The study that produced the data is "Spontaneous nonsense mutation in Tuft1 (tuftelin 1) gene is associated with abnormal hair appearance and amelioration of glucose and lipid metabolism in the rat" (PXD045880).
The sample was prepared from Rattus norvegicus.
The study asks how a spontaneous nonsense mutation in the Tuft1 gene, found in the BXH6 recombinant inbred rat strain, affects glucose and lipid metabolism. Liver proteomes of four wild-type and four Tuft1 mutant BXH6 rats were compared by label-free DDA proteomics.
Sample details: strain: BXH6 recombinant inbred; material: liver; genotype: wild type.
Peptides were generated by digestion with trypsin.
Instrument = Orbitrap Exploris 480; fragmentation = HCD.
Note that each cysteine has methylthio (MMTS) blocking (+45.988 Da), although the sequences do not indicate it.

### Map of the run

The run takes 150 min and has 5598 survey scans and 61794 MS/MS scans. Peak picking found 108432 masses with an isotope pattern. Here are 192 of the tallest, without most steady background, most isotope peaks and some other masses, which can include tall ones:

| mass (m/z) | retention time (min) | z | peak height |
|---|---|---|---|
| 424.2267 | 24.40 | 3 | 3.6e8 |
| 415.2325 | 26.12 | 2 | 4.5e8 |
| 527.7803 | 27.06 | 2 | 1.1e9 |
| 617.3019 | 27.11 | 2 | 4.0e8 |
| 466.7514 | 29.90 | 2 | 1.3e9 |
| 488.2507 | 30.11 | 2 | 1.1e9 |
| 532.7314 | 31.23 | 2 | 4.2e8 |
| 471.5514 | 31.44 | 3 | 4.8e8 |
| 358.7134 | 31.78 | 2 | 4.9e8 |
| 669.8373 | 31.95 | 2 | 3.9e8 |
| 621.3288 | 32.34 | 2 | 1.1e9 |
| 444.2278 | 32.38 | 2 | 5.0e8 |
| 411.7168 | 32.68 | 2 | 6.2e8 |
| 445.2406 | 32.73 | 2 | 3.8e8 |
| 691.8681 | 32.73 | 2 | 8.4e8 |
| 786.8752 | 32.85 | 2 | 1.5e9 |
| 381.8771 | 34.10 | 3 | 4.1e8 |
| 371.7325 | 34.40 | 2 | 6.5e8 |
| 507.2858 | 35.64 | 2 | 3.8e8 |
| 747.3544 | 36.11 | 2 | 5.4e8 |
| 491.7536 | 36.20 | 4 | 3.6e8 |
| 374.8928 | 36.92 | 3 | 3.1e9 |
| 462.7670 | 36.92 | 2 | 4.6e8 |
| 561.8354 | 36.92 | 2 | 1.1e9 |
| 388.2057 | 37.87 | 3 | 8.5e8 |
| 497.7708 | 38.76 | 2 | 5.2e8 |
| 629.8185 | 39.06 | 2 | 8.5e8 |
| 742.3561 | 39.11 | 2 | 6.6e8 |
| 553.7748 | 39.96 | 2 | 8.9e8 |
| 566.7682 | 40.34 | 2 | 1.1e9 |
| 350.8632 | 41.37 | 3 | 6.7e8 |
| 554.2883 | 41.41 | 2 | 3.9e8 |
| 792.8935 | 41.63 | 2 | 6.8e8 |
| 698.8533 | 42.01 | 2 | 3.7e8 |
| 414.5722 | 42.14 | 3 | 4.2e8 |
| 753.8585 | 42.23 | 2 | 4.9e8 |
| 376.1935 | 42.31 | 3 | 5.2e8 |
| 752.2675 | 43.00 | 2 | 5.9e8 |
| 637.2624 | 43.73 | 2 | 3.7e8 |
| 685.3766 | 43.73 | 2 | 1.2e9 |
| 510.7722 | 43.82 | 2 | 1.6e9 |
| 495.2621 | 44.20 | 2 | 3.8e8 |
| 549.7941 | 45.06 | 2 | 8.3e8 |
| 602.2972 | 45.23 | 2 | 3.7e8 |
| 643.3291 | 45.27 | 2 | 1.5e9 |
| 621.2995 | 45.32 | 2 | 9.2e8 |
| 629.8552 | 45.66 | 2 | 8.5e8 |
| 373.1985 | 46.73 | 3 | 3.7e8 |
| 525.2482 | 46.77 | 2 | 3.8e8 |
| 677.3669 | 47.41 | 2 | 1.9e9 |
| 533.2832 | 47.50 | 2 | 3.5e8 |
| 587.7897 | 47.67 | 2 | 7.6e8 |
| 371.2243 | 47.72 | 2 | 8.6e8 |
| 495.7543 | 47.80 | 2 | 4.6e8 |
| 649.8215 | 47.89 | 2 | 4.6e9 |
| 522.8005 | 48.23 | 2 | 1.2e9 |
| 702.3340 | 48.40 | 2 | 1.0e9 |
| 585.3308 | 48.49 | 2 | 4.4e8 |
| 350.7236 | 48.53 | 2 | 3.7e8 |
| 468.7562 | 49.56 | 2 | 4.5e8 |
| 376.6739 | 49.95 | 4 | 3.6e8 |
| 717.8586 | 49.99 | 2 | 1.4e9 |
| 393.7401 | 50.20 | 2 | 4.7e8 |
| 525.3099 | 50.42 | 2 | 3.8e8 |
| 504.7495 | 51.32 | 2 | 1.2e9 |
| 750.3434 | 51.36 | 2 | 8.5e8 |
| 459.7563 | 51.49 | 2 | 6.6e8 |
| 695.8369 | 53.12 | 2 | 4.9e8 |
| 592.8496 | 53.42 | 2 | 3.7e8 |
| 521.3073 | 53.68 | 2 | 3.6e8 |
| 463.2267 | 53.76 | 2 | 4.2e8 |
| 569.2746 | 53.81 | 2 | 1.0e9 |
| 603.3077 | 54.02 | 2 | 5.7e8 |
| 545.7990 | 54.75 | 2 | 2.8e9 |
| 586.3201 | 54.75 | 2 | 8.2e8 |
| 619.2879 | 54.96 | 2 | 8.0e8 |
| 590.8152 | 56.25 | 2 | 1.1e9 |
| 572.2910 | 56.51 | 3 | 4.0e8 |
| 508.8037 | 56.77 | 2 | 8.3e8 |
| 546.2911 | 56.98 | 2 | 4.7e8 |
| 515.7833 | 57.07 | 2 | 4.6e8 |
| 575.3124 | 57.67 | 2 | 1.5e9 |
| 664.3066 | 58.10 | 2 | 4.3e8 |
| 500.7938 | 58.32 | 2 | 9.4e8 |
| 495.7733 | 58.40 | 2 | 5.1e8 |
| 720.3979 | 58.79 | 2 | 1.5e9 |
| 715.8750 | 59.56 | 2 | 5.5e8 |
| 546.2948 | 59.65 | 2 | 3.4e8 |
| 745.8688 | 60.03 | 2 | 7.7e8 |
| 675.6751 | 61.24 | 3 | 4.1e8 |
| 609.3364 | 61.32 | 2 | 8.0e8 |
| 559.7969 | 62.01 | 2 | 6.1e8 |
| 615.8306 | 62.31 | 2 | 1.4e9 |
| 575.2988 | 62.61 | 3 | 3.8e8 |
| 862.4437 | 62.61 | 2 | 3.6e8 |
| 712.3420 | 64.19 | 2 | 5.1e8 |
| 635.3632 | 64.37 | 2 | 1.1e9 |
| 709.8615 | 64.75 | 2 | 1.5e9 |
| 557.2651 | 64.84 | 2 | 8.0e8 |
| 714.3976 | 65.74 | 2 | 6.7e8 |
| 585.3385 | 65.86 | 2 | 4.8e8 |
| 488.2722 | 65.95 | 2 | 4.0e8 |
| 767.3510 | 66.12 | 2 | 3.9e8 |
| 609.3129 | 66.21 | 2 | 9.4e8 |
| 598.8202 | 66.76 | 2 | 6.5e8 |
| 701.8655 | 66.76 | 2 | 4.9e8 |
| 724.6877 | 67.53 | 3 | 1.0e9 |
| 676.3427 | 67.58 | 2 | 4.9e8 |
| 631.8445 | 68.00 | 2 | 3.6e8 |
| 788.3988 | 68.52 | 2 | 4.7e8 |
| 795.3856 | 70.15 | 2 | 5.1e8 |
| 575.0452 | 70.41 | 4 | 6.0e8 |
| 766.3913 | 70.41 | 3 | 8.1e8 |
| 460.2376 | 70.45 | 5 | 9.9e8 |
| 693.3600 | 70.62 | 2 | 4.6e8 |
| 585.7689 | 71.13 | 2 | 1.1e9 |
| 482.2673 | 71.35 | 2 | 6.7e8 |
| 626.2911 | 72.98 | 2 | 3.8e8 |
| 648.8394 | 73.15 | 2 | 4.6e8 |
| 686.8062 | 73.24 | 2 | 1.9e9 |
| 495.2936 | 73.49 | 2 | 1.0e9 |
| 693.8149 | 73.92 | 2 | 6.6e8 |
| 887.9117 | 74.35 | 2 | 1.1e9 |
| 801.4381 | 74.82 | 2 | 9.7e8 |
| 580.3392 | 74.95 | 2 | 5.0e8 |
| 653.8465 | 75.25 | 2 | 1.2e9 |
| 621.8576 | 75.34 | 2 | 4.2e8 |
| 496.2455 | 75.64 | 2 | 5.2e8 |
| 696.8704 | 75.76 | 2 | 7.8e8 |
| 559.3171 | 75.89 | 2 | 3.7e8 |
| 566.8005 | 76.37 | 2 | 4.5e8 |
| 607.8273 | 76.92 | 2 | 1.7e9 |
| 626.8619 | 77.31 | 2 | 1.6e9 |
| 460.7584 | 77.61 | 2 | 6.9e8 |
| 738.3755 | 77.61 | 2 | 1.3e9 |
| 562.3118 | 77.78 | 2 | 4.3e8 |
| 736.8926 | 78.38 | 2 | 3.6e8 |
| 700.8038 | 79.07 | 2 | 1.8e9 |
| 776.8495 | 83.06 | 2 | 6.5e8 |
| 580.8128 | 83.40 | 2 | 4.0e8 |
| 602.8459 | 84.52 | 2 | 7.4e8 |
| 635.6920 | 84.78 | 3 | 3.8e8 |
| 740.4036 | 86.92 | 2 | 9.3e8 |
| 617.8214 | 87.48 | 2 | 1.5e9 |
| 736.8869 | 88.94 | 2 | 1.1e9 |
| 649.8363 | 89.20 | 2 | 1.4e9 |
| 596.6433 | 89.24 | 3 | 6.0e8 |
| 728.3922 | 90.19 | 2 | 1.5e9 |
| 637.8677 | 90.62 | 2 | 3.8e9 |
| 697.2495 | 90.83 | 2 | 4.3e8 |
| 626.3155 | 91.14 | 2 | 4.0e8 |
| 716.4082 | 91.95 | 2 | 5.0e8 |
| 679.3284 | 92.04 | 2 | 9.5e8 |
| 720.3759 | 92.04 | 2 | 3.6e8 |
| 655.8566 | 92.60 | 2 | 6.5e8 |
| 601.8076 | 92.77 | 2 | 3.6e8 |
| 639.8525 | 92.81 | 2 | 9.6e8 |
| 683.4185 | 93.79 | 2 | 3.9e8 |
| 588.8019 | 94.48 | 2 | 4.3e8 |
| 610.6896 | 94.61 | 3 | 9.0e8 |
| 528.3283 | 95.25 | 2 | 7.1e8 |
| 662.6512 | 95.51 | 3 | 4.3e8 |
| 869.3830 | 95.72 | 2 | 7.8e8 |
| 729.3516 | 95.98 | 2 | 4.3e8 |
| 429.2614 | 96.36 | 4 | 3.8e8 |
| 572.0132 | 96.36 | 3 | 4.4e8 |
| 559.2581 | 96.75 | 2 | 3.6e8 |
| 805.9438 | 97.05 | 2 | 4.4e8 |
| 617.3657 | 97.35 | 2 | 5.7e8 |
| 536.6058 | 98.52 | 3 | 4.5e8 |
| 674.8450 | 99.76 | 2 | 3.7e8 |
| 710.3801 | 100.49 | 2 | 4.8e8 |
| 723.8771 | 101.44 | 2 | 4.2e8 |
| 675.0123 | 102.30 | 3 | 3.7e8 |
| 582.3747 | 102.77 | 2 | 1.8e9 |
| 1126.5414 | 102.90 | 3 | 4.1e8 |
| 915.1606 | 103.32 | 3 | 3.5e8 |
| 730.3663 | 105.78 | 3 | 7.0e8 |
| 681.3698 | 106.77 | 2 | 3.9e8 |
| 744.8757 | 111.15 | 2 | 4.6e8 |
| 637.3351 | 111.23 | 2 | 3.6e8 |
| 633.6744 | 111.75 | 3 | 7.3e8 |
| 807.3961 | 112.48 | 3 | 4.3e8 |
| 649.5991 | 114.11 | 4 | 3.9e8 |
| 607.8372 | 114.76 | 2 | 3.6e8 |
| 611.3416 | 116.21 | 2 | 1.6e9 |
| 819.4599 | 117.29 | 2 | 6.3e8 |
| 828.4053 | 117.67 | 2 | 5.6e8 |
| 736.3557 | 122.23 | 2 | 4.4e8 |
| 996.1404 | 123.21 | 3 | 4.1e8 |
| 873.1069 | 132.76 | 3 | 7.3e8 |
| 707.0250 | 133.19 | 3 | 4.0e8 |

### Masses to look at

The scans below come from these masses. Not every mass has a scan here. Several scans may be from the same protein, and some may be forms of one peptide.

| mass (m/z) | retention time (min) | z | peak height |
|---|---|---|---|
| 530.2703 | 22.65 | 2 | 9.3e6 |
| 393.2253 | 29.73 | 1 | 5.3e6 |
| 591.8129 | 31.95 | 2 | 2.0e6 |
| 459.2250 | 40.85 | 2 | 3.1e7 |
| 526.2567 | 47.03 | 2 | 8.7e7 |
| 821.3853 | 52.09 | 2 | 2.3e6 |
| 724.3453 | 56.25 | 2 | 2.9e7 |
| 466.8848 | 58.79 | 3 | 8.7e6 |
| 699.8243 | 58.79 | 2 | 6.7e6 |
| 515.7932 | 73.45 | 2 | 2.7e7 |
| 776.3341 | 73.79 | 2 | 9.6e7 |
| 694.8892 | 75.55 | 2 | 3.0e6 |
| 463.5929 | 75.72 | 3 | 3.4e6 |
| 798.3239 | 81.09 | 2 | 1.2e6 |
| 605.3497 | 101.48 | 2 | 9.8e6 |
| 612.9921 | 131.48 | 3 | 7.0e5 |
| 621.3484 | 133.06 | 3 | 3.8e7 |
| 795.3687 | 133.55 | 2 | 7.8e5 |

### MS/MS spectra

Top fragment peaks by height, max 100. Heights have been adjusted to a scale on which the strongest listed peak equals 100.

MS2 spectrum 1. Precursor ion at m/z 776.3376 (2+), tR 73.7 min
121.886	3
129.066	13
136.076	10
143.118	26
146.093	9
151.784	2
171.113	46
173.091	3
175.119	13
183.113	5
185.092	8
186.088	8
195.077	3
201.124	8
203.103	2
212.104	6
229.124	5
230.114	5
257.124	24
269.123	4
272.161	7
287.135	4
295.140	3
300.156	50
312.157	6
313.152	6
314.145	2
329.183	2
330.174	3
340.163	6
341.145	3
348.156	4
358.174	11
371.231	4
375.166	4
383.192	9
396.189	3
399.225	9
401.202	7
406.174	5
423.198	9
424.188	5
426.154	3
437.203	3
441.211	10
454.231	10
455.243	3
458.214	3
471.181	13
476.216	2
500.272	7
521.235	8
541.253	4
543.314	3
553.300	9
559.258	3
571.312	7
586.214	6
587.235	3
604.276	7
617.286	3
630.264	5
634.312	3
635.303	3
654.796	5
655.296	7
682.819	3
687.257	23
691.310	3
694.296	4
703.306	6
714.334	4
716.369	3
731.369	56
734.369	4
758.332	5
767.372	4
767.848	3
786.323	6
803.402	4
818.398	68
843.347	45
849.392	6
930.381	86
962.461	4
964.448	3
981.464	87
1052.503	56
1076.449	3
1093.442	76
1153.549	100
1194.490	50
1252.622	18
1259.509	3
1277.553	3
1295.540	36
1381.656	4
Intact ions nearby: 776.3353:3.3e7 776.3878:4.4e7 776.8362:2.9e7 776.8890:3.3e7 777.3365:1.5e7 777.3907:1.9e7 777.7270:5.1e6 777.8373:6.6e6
Sequence: AGQTTYSGVTDCFR
Match probability: 99%
Competing matches: none found
Protein: Electrogenic aspartate/glutamate antiporter SLC25A13, mitochondrial (Slc25a13, F1LZW6)
Peak annotations:
m/z 129.066: b(2)
m/z 136.076: Imm-Y
m/z 175.119: y(1)
m/z 257.124: b(3)
m/z 269.123: internal GQT-H2O
m/z 287.135: internal GQT
m/z 340.163: b(4)-H2O
m/z 341.145: b(4)-NH3
m/z 358.174: b(4)
m/z 441.211: b(5)-H2O
m/z 471.181: y(3)
m/z 586.214: y(4)
m/z 604.276: b(6)-H2O
m/z 687.257: y(5)
m/z 691.310: b(7)-H2O
m/z 703.306: y(12)-H2O 2+
m/z 786.323: y(6)
m/z 843.347: y(7)
m/z 930.381: y(8)
m/z 1093.442: y(9)
m/z 1194.490: y(10)
m/z 1295.540: y(11)

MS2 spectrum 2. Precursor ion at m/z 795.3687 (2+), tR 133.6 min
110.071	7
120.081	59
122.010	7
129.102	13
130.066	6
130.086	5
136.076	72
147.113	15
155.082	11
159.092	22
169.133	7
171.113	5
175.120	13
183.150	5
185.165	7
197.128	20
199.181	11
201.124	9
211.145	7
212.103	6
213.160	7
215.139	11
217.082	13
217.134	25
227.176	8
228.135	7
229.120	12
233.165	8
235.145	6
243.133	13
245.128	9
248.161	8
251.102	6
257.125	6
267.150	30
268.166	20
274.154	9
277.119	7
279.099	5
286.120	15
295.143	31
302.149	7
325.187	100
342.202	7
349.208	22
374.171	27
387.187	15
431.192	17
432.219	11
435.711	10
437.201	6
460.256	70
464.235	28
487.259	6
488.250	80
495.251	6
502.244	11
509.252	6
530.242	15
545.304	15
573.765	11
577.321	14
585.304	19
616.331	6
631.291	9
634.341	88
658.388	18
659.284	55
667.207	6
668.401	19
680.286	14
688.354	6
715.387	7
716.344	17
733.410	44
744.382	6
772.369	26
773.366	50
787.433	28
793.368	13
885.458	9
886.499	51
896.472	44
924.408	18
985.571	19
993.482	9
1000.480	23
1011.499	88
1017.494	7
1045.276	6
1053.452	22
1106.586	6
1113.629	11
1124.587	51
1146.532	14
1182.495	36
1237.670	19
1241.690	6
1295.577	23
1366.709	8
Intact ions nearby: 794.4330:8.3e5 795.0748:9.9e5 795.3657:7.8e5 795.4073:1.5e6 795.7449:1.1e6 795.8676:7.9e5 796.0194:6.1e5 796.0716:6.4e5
Sequence: FFIEEMIQDLCR
Match probability: 90%
Competing matches: none found
Protein: UDP-glucose 4-epimerase (Gale, P18645)
Peak annotations:
m/z 120.081: Imm-F
m/z 175.120: y(1)
m/z 267.150: a(2)
m/z 295.143: b(2)
m/z 437.201: y(3)
m/z 680.286: y(5)
m/z 793.368: y(6)
m/z 924.408: y(7)
m/z 1053.452: y(8)
m/z 1182.495: y(9)
m/z 1295.577: y(10)

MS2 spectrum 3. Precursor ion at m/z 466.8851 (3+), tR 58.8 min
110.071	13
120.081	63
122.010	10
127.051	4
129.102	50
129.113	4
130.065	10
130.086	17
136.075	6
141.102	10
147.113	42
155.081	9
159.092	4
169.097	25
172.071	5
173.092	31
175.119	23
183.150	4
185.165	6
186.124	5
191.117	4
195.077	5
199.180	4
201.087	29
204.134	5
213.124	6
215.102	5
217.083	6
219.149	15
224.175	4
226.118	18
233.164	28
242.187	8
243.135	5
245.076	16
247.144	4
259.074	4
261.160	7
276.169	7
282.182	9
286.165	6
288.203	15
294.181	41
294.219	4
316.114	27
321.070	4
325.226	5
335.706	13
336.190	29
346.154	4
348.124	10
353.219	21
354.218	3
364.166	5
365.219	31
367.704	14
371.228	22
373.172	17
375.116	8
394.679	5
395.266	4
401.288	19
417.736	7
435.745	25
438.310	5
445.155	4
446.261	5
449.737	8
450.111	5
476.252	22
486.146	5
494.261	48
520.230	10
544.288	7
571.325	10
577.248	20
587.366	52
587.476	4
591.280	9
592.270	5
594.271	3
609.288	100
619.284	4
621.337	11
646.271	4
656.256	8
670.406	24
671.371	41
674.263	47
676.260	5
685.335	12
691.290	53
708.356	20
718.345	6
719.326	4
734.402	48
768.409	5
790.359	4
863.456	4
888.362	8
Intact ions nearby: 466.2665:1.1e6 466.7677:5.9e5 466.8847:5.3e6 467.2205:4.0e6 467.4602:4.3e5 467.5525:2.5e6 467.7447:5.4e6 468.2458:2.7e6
Sequence: KLECGNVDEAFK
Match probability: 99%
Competing matches: none found
Protein: Aldehyde oxidase 1 (Aox1, Q9Z0U5)
Peak annotations:
m/z 120.081: Imm-F
m/z 129.102: y(1)-H2O
m/z 130.086: y(1)-NH3
m/z 147.113: y(1)
m/z 172.071: internal GN
m/z 215.102: internal VD
m/z 217.083: internal DE-CO
m/z 224.175: b(2)-H2O
m/z 242.187: b(2)
m/z 243.135: internal LE
m/z 245.076: internal DE
m/z 276.169: y(2)-H2O
m/z 294.181: y(2)
m/z 316.114: internal DEA
m/z 321.070: internal CGN
m/z 353.219: b(3)-H2O
m/z 365.219: y(3)
m/z 371.228: b(3)
m/z 450.111: internal ECGN
m/z 476.252: y(4)-H2O
m/z 494.261: y(4)
m/z 520.230: b(4)
m/z 577.248: b(5)
m/z 591.280: y(5)-H2O
m/z 609.288: y(5)
m/z 674.263: b(6)-NH3
m/z 691.290: b(6)
m/z 708.356: y(6)
m/z 790.359: b(7)
m/z 888.362: b(8)-NH3
Another precursor seems to contribute: AEM[Oxidation]WLIR [z=2] - y(1) 175.119, b(2) 201.087, y(2) 288.203, b(3) 348.124, y(3) 401.288, y(4) 587.366, y(5) 734.402

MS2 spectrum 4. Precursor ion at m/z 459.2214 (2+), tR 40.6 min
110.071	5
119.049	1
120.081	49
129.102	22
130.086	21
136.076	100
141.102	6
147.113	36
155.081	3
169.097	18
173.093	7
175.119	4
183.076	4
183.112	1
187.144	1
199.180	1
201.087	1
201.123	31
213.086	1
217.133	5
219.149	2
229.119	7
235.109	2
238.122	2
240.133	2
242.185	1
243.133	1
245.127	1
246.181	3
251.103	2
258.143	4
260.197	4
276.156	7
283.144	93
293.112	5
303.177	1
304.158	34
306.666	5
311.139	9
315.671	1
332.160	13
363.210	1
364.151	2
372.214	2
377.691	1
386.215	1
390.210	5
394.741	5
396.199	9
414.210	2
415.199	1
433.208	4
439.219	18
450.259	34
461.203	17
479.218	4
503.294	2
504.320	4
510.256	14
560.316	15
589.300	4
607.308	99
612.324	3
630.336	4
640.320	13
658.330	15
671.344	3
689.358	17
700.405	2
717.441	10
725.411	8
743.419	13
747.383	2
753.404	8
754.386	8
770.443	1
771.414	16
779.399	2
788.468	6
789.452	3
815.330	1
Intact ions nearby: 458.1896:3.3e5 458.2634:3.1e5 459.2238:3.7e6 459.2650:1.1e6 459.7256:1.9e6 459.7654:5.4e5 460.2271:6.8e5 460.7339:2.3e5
Sequence: YFPAYEK
Match probability: 90%
Competing matches: none found
Protein: Glutathione S-transferase alpha-5 (Gsta5, P46418)
Peak annotations:
m/z 120.081: Imm-F
m/z 129.102: y(1)-H2O
m/z 130.086: y(1)-NH3
m/z 136.076: Imm-Y
m/z 141.102: internal PA-CO
m/z 147.113: y(1)
m/z 169.097: internal PA
m/z 217.133: internal FP-CO
m/z 235.109: internal AY
m/z 245.127: internal FP
m/z 258.143: y(2)-H2O
m/z 276.156: y(2)
m/z 283.144: a(2)
m/z 293.112: internal YE
m/z 304.158: y(5) 2+
m/z 311.139: b(2)
m/z 332.160: internal PAY
m/z 364.151: internal AYE
m/z 377.691: y(6) 2+
m/z 439.219: y(3)
m/z 461.203: internal PAYE
m/z 510.256: y(4)
m/z 589.300: y(5)-H2O
m/z 607.308: y(5)

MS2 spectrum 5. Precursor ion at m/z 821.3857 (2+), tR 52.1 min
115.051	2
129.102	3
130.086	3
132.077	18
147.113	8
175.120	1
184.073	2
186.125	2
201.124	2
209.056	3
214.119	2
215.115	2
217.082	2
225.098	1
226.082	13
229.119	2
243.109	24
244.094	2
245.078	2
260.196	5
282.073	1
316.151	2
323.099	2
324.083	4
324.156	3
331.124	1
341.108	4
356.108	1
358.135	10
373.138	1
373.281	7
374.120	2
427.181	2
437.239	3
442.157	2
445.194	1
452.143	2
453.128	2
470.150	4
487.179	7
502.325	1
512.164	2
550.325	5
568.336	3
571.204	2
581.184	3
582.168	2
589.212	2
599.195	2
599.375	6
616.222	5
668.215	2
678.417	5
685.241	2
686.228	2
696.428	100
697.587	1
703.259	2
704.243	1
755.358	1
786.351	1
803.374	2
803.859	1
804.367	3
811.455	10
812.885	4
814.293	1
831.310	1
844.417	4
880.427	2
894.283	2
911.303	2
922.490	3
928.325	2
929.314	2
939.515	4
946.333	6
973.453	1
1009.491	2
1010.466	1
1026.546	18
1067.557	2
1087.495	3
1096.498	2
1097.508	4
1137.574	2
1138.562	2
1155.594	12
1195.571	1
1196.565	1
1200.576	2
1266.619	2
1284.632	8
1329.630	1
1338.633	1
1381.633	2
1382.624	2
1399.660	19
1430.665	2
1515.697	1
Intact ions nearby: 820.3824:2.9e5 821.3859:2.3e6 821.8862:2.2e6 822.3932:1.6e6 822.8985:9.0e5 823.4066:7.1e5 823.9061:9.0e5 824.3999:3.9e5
Sequence: NQDEESQDPPELLK
Match probability: 99%
Competing matches: none found
Protein: ATP-binding cassette sub-family F member 1 (Abcf1, Q6MG08)
Peak annotations:
m/z 129.102: y(1)-H2O
m/z 130.086: y(1)-NH3
m/z 147.113: y(1)
m/z 215.115: a(2)
m/z 217.082: internal ES
m/z 225.098: b(2)-H2O
m/z 226.082: b(2)-NH3
m/z 243.109: b(2)
m/z 244.094: internal QD
m/z 245.078: internal DE
m/z 260.196: y(2)
m/z 324.156: internal PPE
m/z 331.124: internal SQD
m/z 341.108: b(3)-NH3
m/z 356.108: internal DEE-H2O
m/z 358.135: b(3)
m/z 373.138: internal QDE
m/z 373.281: y(3)
m/z 374.120: internal DEE
m/z 437.239: internal PPEL
m/z 470.150: b(4)-NH3
m/z 487.179: b(4)
m/z 502.325: y(4)
m/z 550.325: internal PPELL
m/z 599.195: b(5)-NH3
m/z 599.375: y(5)
m/z 616.222: b(5)
m/z 678.417: y(6)-H2O
m/z 685.241: b(6)-H2O
m/z 686.228: b(6)-NH3
m/z 696.428: y(6)
m/z 703.259: b(6)
m/z 755.358: y(13)-H2O 2+
m/z 811.455: y(7)
m/z 814.293: b(7)-NH3
m/z 831.310: b(7)
m/z 922.490: y(8)-NH3
m/z 928.325: b(8)-H2O
m/z 929.314: b(8)-NH3
m/z 939.515: y(8)
m/z 946.333: b(8)
m/z 1026.546: y(9)
m/z 1137.574: y(10)-H2O
m/z 1138.562: y(10)-NH3
m/z 1155.594: y(10)
m/z 1266.619: y(11)-H2O
m/z 1284.632: y(11)
m/z 1382.624: y(12)-NH3
m/z 1399.660: y(12)

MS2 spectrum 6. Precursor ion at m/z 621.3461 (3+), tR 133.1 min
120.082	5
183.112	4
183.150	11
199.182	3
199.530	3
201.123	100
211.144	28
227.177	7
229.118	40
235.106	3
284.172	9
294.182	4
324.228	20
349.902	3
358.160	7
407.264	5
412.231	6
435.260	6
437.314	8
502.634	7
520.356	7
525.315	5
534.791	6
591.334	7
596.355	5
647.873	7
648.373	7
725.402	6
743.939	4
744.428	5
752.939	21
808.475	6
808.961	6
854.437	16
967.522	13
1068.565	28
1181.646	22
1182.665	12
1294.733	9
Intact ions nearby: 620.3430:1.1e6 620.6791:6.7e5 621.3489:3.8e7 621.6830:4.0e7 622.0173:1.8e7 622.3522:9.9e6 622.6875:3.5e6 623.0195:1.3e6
Sequence: DLEPLILTIEEAIQHK
Match probability: 99%
Competing matches: none found
Protein: Aldehyde oxidase 1 (Aox1, Q9Z0U5)
Peak annotations:
m/z 183.150: internal PL-CO
m/z 199.182: internal LI-CO
m/z 201.123: a(2)
m/z 211.144: internal PL
m/z 227.177: internal LI
m/z 229.118: b(2)
m/z 284.172: y(2)
m/z 324.228: internal PLI
m/z 358.160: b(3)
m/z 412.231: y(3)
m/z 437.314: internal PLIL
m/z 525.315: y(4)
m/z 534.791: y(9) 2+
m/z 591.334: y(10) 2+
m/z 596.355: y(5)
m/z 647.873: y(11) 2+
m/z 648.373: y(11) 2+ isotope
m/z 725.402: y(6)
m/z 743.939: y(13)-H2O 2+
m/z 744.428: y(13)-NH3 2+
m/z 752.939: y(13) 2+
m/z 808.961: y(14)-NH3 2+
m/z 854.437: y(7)
m/z 967.522: y(8)
m/z 1068.565: y(9)
m/z 1181.646: y(10)
m/z 1294.733: y(11)

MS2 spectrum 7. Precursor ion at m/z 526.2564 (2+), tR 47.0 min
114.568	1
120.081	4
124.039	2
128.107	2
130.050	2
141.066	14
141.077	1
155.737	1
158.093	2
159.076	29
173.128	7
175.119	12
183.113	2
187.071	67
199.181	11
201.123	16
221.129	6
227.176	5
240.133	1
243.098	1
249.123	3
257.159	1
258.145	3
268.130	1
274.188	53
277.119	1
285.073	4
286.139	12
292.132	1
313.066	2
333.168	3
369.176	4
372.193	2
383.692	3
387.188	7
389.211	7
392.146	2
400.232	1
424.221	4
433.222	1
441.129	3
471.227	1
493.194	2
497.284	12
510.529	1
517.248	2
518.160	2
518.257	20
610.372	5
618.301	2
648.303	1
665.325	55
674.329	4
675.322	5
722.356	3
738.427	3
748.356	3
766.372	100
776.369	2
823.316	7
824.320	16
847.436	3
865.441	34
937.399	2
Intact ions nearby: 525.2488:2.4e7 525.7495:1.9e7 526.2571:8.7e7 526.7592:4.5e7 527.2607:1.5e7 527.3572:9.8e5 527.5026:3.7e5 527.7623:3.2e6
Sequence: GEVTFEDVR
Match probability: 99%
Competing matches: none found
Protein: Electrogenic aspartate/glutamate antiporter SLC25A13, mitochondrial (Slc25a13, F1LZW6)
Peak annotations:
m/z 120.081: Imm-F
m/z 158.093: y(1)-NH3
m/z 159.076: a(2)
m/z 173.128: internal VT-CO
m/z 175.119: y(1)
m/z 183.113: internal VT-H2O
m/z 187.071: b(2)
m/z 201.123: internal VT
m/z 221.129: internal TF-CO
m/z 249.123: internal TF
m/z 257.159: y(2)-NH3
m/z 258.145: a(3)
m/z 268.130: b(3)-H2O
m/z 274.188: y(2)
m/z 277.119: internal FE
m/z 286.139: b(3)
m/z 333.168: y(5) 2+
m/z 369.176: b(4)-H2O
m/z 383.692: y(6) 2+
m/z 387.188: b(4)
m/z 389.211: y(3)
m/z 392.146: internal FED
m/z 424.221: y(7)-H2O 2+
m/z 433.222: y(7) 2+
m/z 493.194: internal TFED
m/z 517.248: prec-H2O 2+
m/z 518.257: y(4)
m/z 648.303: y(5)-NH3
m/z 665.325: y(5)
m/z 748.356: y(6)-H2O
m/z 766.372: y(6)
m/z 847.436: y(7)-H2O
m/z 865.441: y(7)

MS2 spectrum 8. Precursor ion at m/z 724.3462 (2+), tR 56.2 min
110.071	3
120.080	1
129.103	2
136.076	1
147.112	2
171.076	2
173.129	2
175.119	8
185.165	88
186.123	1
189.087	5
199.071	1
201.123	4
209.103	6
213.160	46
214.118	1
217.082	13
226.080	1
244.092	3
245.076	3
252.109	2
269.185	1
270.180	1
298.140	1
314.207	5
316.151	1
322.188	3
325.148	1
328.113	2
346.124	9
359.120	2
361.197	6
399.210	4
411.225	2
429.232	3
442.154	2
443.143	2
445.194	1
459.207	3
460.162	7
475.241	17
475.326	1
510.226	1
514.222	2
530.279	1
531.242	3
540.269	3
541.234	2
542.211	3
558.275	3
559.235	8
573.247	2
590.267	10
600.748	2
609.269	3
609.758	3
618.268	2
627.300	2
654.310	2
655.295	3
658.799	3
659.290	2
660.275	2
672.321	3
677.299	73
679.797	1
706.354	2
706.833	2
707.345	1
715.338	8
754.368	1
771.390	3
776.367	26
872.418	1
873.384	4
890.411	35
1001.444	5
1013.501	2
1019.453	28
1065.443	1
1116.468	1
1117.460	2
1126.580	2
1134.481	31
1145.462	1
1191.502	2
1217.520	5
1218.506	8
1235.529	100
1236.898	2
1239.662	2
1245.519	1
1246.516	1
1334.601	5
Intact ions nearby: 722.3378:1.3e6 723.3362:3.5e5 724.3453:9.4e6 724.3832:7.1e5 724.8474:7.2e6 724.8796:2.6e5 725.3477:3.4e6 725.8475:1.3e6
Sequence: LVTDENVSDNWR
Match probability: 99%
Competing matches: none found
Protein: Low molecular weight phosphotyrosine protein phosphatase (Acp1, P41498)
Peak annotations:
m/z 173.129: internal VT-CO
m/z 175.119: y(1)
m/z 185.165: a(2)
m/z 186.123: internal NV-CO
m/z 189.087: internal TD-CO
m/z 199.071: internal TD-H2O
m/z 201.123: internal VT
m/z 213.160: b(2)
m/z 214.118: internal NV
m/z 217.082: internal TD
m/z 226.080: internal EN-H2O
m/z 244.092: internal EN
m/z 245.076: internal DE
m/z 298.140: internal VTD-H2O
m/z 314.207: b(3)
m/z 316.151: internal VTD
m/z 328.113: internal TDE-H2O
m/z 346.124: internal TDE
m/z 359.120: internal DEN
m/z 361.197: y(2)
m/z 411.225: b(4)-H2O
m/z 429.232: b(4)
m/z 445.194: internal VTDE
m/z 475.241: y(3)
m/z 510.226: y(8) 2+
m/z 530.279: a(5)
m/z 540.269: b(5)-H2O
m/z 558.275: b(5)
m/z 559.235: y(9)-NH3 2+
m/z 573.247: y(4)-NH3
m/z 590.267: y(4)
m/z 609.269: y(10)-H2O 2+
m/z 609.758: y(10)-NH3 2+
m/z 618.268: y(10) 2+
m/z 654.310: b(6)-H2O
m/z 655.295: b(6)-NH3
m/z 658.799: y(11)-H2O 2+
m/z 659.290: y(5)-H2O
m/z 660.275: y(5)-NH3
m/z 672.321: b(6)
m/z 677.299: y(5)
m/z 715.338: prec-H2O 2+
m/z 754.368: b(7)-NH3
m/z 771.390: b(7)
m/z 776.367: y(6)
m/z 873.384: y(7)-NH3
m/z 890.411: y(7)
m/z 1001.444: y(8)-H2O
m/z 1019.453: y(8)
m/z 1116.468: y(9)-H2O
m/z 1117.460: y(9)-NH3
m/z 1134.481: y(9)
m/z 1217.520: y(10)-H2O
m/z 1218.506: y(10)-NH3
m/z 1235.529: y(10)
m/z 1334.601: y(11)

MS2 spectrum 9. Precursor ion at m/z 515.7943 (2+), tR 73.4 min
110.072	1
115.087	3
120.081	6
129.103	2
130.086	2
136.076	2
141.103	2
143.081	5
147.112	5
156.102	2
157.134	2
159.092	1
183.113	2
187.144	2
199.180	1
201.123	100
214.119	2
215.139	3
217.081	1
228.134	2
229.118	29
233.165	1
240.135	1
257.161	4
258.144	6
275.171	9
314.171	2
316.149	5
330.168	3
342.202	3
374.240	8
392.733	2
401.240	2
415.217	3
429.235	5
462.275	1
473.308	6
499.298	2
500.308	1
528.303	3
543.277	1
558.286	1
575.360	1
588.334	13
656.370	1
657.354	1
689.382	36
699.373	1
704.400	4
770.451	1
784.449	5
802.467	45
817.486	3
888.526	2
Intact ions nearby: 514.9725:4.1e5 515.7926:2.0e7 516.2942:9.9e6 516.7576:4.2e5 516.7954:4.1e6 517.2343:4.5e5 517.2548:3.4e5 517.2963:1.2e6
Sequence: DILTDVVQK
Match probability: 99%
Competing matches: none found
Protein: Aldehyde oxidase 1 (Aox1, Q9Z0U5)
Peak annotations:
m/z 129.103: y(1)-H2O
m/z 130.086: y(1)-NH3
m/z 147.112: y(1)
m/z 187.144: internal LT-CO
m/z 201.123: a(2)
m/z 215.139: internal LT
m/z 217.081: internal TD
m/z 228.134: internal VQ
m/z 229.118: b(2)
m/z 257.161: y(2)-H2O
m/z 258.144: y(2)-NH3
m/z 275.171: y(2)
m/z 314.171: internal DVV
m/z 316.149: internal TDV
m/z 330.168: internal LTD
m/z 342.202: b(3)
m/z 374.240: y(3)
m/z 392.733: y(7)-H2O 2+
m/z 415.217: internal TDVV
m/z 429.235: internal LTDV
m/z 473.308: y(4)
m/z 588.334: y(5)
m/z 689.382: y(6)
m/z 784.449: y(7)-H2O
m/z 802.467: y(7)
Another precursor seems to contribute: AAALEIAMIK [z=2] - b(2) 143.081, b(3) 214.119, y(4) 462.275, y(5) 575.360, y(6) 704.400, y(7) 817.486, y(8) 888.526

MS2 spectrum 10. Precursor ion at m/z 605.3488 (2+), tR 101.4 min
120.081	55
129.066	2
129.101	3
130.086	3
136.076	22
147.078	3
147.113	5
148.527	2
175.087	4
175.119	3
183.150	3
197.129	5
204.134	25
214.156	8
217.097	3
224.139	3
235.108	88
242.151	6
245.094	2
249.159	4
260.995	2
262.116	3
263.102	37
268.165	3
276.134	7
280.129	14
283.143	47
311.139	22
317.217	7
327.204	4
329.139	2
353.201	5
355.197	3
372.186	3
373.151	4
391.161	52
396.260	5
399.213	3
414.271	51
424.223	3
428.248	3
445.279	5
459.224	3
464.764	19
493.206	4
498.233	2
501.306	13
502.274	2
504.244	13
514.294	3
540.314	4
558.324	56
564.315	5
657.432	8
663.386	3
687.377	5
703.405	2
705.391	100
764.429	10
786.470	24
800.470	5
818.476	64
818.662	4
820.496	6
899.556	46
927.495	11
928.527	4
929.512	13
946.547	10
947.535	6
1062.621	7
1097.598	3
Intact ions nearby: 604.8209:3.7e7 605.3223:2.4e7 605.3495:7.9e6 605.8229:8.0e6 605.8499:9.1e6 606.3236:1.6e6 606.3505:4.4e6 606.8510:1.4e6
Sequence: FYLEVLQGLK
Match probability: 98%
Competing matches: none found
Protein: Aldehyde oxidase 1 (Aox1, Q9Z0U5)
Peak annotations:
m/z 120.081: Imm-F
m/z 129.101: y(1)-H2O
m/z 130.086: y(1)-NH3
m/z 136.076: Imm-Y
m/z 147.113: y(1)
m/z 283.143: a(2)
m/z 311.139: b(2)
m/z 317.217: y(3)
m/z 424.223: b(3)
m/z 428.248: y(4)-NH3
m/z 445.279: y(4)
m/z 657.432: y(6)
m/z 786.470: y(7)
m/z 899.556: y(8)
m/z 1062.621: y(9)
Another precursor seems to contribute: DFQLFGSPLGK [z=2] - y(2) 204.134, b(2) 263.102, b(3) 391.161, y(4) 414.271, y(5) 501.306, b(4) 504.244, y(6) 558.324, y(7) 705.391, y(8) 818.476

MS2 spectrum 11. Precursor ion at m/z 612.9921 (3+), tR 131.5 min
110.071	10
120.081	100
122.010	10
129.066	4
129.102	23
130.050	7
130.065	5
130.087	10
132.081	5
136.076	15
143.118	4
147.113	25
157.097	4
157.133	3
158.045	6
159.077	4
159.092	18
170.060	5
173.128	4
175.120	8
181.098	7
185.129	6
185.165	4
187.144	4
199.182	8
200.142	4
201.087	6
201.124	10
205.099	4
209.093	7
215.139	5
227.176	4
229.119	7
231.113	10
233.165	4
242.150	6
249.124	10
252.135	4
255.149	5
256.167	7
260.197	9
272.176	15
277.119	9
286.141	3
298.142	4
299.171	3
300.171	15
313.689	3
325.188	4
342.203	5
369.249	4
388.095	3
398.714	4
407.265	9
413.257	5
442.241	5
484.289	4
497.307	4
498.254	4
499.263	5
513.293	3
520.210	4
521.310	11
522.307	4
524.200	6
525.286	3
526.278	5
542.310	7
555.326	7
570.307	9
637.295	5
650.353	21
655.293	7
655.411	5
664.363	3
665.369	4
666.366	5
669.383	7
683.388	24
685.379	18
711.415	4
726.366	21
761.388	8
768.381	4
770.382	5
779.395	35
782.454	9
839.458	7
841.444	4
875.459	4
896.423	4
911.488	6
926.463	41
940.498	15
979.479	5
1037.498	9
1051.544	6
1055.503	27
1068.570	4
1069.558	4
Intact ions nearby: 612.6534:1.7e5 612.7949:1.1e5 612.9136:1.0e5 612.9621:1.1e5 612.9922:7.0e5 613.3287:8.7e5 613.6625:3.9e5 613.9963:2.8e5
Sequence: WLLAAAGVEFEENFLK
Match probability: 99%
Competing matches: none found
Protein: Glutathione S-transferase alpha-5 (Gsta5, P46418)
Peak annotations:
m/z 120.081: Imm-F
m/z 129.066: internal AG
m/z 129.102: y(1)-H2O
m/z 130.087: y(1)-NH3
m/z 147.113: y(1)
m/z 157.097: internal GV
m/z 157.133: internal LA-CO
m/z 159.092: Imm-W
m/z 185.129: internal LA
m/z 199.182: internal LL-CO
m/z 201.124: internal VE-CO
m/z 227.176: internal LL
m/z 229.119: internal VE
m/z 249.124: internal EF-CO
m/z 256.167: internal LAA
m/z 260.197: y(2)
m/z 272.176: a(2)
m/z 277.119: internal EF
m/z 286.141: internal GVE
m/z 299.171: internal AAGV
m/z 300.171: b(2)
m/z 369.249: internal LLAA
m/z 407.265: y(3)
m/z 413.257: b(3)
m/z 484.289: b(4)
m/z 521.310: y(4)
m/z 555.326: b(5)
m/z 650.353: y(5)
m/z 665.369: b(7)-H2O
m/z 683.388: b(7)
m/z 761.388: y(6)-H2O
m/z 779.395: y(6)
m/z 782.454: b(8)
m/z 911.488: b(9)
m/z 926.463: y(7)
m/z 1037.498: y(8)-H2O
m/z 1055.503: y(8)

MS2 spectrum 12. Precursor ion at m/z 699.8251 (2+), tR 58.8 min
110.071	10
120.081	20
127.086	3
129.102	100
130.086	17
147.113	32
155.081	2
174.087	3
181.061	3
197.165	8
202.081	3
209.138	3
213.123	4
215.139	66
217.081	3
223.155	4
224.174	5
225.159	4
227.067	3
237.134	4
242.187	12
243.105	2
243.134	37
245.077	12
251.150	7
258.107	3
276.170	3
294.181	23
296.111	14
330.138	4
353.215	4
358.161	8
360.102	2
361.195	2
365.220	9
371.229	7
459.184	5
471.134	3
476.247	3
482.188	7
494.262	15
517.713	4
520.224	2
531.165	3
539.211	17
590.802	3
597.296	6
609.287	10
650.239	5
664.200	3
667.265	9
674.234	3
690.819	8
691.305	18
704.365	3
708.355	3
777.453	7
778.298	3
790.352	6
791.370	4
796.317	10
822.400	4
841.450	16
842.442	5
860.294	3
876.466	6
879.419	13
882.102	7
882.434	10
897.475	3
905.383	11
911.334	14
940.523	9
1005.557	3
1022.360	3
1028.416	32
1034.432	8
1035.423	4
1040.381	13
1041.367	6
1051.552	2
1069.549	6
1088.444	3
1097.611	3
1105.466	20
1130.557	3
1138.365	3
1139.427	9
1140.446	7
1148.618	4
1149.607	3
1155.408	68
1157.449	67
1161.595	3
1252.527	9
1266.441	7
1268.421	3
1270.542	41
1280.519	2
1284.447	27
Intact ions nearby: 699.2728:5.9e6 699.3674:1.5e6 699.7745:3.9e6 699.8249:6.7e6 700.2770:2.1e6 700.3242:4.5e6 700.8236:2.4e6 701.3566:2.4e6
The same neutral mass as scan 3, at another charge and at about the same time. Recurring here: scan 3's b(4), b(7), y(1), y(2), y(3), y(4), y(5) and y(6).
Sequence: KLECGNVDEAFK
Match probability: 99%
Competing matches: none found
Protein: Aldehyde oxidase 1 (Aox1, Q9Z0U5)
Peak annotations:
m/z 120.081: Imm-F
m/z 129.102: y(1)-H2O
m/z 130.086: y(1)-NH3
m/z 147.113: y(1)
m/z 224.174: b(2)-H2O
m/z 225.159: b(2)-NH3
m/z 242.187: b(2)
m/z 276.170: y(2)-H2O
m/z 294.181: y(2)
m/z 353.215: b(3)-H2O
m/z 365.220: y(3)
m/z 371.229: b(3)
m/z 476.247: y(4)-H2O
m/z 494.262: y(4)
m/z 517.713: b(9) 2+
m/z 520.224: b(4)
m/z 609.287: y(5)
m/z 690.819: prec-H2O 2+
m/z 691.305: prec-NH3 2+
m/z 708.355: y(6)
m/z 790.352: b(7)
m/z 822.400: y(7)
m/z 879.419: y(8)
m/z 905.383: b(8)
m/z 1028.416: y(9)
m/z 1034.432: b(9)
m/z 1088.444: b(10)-NH3
m/z 1105.466: b(10)
m/z 1140.446: y(10)-NH3
m/z 1157.449: y(10)
m/z 1252.527: b(11)
m/z 1270.542: y(11)
Another precursor seems to contribute: IEDEDEQGWCK [z=2] - b(2) 243.134, y(2) 296.111, b(3) 358.161, y(3) 482.188, y(4) 539.211, y(5) 667.265, y(7) 911.334, y(8) 1040.381, y(9) 1155.408, y(10) 1284.447

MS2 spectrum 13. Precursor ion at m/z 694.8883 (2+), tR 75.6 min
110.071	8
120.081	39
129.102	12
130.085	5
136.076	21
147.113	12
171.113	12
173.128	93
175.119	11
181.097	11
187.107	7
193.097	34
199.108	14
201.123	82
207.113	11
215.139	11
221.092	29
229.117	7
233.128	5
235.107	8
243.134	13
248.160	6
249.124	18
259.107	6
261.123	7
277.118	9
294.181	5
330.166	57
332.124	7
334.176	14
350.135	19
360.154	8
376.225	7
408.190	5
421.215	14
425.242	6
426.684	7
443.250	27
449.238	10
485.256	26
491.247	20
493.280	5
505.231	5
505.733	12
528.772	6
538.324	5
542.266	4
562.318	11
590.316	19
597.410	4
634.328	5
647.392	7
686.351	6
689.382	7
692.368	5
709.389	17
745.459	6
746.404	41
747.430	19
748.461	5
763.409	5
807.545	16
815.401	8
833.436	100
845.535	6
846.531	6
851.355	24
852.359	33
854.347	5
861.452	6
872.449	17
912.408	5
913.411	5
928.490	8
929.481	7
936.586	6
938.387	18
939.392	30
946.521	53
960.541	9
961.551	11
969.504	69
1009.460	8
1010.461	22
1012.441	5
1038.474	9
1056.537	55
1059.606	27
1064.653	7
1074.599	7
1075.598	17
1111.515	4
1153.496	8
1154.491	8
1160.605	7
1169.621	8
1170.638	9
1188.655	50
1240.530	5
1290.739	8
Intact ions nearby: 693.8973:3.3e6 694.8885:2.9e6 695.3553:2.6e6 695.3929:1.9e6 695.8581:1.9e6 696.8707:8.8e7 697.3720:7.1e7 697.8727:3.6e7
Sequence: TVELLSGVVDQTK
Match probability: 99%
Competing matches: none found
Protein: Electrogenic aspartate/glutamate antiporter SLC25A13, mitochondrial (Slc25a13, F1LZW6)
Peak annotations:
m/z 129.102: y(1)-H2O
m/z 130.085: y(1)-NH3
m/z 147.113: y(1)
m/z 173.128: a(2)
m/z 201.123: b(2)
m/z 248.160: y(2)
m/z 330.166: b(3)
m/z 425.242: b(4)-H2O
m/z 443.250: b(4)
m/z 491.247: y(4)
m/z 538.324: b(5)-H2O
m/z 590.316: y(5)
m/z 689.382: y(6)
m/z 746.404: y(7)
m/z 833.436: y(8)
m/z 946.521: y(9)
m/z 1059.606: y(10)
m/z 1170.638: y(11)-H2O
m/z 1188.655: y(11)
Another precursor seems to contribute: GYISPYFINTSK [z=2] - b(2) 221.092, b(3) 334.176, y(4) 449.238, y(5) 562.318, y(6) 709.389, y(7) 872.449, y(8) 969.504, y(9) 1056.537, y(10) 1169.621

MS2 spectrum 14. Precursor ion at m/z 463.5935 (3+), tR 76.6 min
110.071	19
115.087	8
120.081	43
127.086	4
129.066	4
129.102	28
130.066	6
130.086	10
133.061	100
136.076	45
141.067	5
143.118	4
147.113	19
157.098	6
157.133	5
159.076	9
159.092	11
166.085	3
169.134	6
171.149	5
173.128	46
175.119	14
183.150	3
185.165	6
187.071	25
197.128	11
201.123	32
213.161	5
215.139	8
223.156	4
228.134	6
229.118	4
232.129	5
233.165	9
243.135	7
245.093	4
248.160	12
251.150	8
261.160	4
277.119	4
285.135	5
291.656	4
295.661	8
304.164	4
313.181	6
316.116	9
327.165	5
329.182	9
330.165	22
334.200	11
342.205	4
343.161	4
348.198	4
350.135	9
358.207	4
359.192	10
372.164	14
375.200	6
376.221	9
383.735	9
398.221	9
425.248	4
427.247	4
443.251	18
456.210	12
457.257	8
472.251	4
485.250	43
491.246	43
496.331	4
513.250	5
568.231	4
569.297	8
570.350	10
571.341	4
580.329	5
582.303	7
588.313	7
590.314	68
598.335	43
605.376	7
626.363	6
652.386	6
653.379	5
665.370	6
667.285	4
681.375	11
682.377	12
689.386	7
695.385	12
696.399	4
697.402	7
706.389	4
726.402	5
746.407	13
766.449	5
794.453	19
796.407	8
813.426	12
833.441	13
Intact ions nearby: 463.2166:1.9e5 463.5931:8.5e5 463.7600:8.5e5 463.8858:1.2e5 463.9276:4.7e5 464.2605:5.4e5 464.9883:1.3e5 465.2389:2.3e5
The same neutral mass as scan 13, at another charge. Shared peaks include scan 13's b(4), y(1), y(2), y(4), y(5), y(6), y(7) and y(8).
Sequence: TVELLSGVVDQTK
Match probability: 99%
Competing matches: none found
Protein: Electrogenic aspartate/glutamate antiporter SLC25A13, mitochondrial (Slc25a13, F1LZW6)
Peak annotations:
m/z 129.102: y(1)-H2O
m/z 130.086: y(1)-NH3
m/z 147.113: y(1)
m/z 173.128: a(2)
m/z 201.123: b(2)
m/z 248.160: y(2)
m/z 295.661: y(5) 2+
m/z 330.165: b(3)
m/z 342.205: internal VEL
m/z 343.161: internal VDQ
m/z 358.207: y(3)-H2O
m/z 359.192: y(3)-NH3
m/z 376.221: y(3)
m/z 443.251: b(4)
m/z 491.246: y(4)
m/z 590.314: y(5)
m/z 682.377: b(7)-H2O
m/z 689.386: y(6)
m/z 746.407: y(7)
m/z 833.441: y(8)

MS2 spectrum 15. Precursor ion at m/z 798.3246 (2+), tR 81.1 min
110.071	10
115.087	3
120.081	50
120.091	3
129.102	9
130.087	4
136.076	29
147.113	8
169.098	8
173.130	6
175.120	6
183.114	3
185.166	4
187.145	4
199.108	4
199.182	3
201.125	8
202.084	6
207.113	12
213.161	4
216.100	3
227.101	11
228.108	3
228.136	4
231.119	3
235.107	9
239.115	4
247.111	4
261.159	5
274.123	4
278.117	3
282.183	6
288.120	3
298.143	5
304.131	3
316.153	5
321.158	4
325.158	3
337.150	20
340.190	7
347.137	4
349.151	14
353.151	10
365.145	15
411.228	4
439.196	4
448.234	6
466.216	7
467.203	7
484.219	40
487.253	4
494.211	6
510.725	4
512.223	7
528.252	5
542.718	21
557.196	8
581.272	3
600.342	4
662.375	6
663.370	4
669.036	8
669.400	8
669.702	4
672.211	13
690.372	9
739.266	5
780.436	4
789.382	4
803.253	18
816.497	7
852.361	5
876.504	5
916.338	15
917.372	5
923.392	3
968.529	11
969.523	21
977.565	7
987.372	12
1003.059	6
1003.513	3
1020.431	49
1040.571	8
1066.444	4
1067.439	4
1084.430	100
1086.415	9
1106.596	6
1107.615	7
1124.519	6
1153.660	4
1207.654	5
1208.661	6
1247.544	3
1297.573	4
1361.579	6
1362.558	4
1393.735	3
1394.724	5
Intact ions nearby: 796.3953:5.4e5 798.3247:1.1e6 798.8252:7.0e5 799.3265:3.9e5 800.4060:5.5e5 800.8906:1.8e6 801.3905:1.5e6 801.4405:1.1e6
Sequence: FSGGYPALMDCM[Oxidation]NK
Match probability: 99%
Competing matches: none found
Protein: Nipsnap homolog 1 (Nipsnap1, A0A8I6ALY8)
Peak annotations:
m/z 120.081: Imm-F
m/z 129.102: y(1)-H2O
m/z 130.087: y(1)-NH3
m/z 136.076: Imm-Y
m/z 147.113: y(1)
m/z 202.084: internal SGG
m/z 207.113: a(2)
m/z 235.107: b(2)
m/z 261.159: y(2)
m/z 274.123: b(3)-H2O
m/z 282.183: internal PAL
m/z 321.158: a(4)
m/z 349.151: b(4)
m/z 365.145: internal SGGY
m/z 484.219: a(5)
m/z 494.211: b(5)-H2O
m/z 512.223: b(5)
m/z 528.252: internal PALMD
m/z 542.718: y(9) 2+
m/z 557.196: y(4)
m/z 672.211: y(5)
m/z 803.253: y(6)
m/z 916.338: y(7)
m/z 987.372: y(8)
m/z 1020.431: y(9)-CH4SO
m/z 1084.430: y(9)

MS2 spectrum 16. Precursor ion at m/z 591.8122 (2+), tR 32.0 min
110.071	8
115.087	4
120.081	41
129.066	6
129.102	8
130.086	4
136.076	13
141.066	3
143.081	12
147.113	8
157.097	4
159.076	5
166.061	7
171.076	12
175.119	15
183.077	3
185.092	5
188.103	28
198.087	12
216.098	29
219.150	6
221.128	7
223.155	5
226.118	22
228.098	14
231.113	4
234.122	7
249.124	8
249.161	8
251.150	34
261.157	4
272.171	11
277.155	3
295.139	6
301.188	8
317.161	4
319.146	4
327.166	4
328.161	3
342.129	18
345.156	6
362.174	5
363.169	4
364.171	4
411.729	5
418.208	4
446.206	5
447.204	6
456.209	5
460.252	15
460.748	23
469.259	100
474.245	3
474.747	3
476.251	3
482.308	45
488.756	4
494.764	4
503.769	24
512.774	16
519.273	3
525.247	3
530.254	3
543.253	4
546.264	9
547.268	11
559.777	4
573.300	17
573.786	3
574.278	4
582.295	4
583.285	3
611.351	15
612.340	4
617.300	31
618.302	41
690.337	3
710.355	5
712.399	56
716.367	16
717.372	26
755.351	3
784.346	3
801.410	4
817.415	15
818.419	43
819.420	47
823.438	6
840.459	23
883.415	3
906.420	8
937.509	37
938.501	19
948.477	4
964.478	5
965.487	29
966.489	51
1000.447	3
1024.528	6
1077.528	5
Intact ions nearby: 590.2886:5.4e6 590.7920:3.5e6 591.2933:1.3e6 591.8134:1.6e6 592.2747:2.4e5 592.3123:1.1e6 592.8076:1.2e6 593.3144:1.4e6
Sequence: ASSPQTEPLPR
Match probability: 99%
Competing matches: none found
Protein: Rab3 GTPase-activating protein non-catalytic subunit (Rab3gap2, Q5U1Z0)
Peak annotations:
m/z 141.066: b(2)-H2O
m/z 159.076: b(2)
m/z 175.119: y(1)
m/z 228.098: b(3)-H2O
m/z 272.171: y(2)
m/z 327.166: internal PQT
m/z 411.729: y(7)-H2O 2+
m/z 456.209: internal PQTE
m/z 460.252: y(8)-H2O 2+
m/z 460.748: y(8)-NH3 2+
m/z 469.259: y(8) 2+
m/z 482.308: y(4)
m/z 503.769: y(9)-H2O 2+
m/z 512.774: y(9) 2+
m/z 611.351: y(5)
m/z 712.399: y(6)
m/z 840.459: y(7)
m/z 937.509: y(8)
Another precursor seems to contribute: NTFTVAQNER [z=2] - b(2) 216.098, b(3) 363.169, y(3) 418.208, y(4) 546.264, y(5) 617.300, y(6) 716.367, y(7) 817.415, y(8) 964.478

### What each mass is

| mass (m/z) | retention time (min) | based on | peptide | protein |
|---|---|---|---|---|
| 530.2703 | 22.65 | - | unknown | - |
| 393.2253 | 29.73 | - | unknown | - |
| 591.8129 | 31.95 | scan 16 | ASSPQTEPLPR | Rab3gap2 |
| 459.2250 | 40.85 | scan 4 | YFPAYEK | Gsta5 |
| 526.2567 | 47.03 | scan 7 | GEVTFEDVR | Slc25a13 |
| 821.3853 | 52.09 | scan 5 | NQDEESQDPPELLK | Abcf1 |
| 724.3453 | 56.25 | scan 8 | LVTDENVSDNWR | Acp1 |
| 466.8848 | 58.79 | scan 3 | KLECGNVDEAFK | Aox1 |
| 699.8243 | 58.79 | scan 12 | KLECGNVDEAFK | Aox1 |
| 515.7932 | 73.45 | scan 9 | DILTDVVQK | Aox1 |
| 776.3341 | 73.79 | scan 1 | AGQTTYSGVTDCFR | Slc25a13 |
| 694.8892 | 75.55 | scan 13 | TVELLSGVVDQTK | Slc25a13 |
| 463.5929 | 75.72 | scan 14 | TVELLSGVVDQTK | Slc25a13 |
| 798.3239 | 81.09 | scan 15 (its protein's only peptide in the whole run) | FSGGYPALMDCM[Oxidation]NK | Nipsnap1 (rests on one peptide) |
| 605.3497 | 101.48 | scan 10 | FYLEVLQGLK | Aox1 |
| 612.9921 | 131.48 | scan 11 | WLLAAAGVEFEENFLK | Gsta5 |
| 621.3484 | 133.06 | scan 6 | DLEPLILTIEEAIQHK | Aox1 |
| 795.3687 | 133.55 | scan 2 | FFIEEMIQDLCR | Gale |

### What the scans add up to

- Scans 1, 7, 13 and 14: 3 peptides of Electrogenic aspartate/glutamate antiporter SLC25A13, mitochondrial (Slc25a13, F1LZW6). These scans cover residues 57-69, 105-113 and 555-568 of its 676 residues.
- Scans 3, 6, 9, 10 and 12: 4 peptides of Aldehyde oxidase 1 (Aox1, Q9Z0U5). These scans cover residues 316-324, 525-534, 694-709 and 717-728 of its 1333 residues.
- Scans 4 and 11: 2 peptides of Glutathione S-transferase alpha-5 (Gsta5, P46418). These scans cover residues 21-36 and 132-138 of its 221 residues.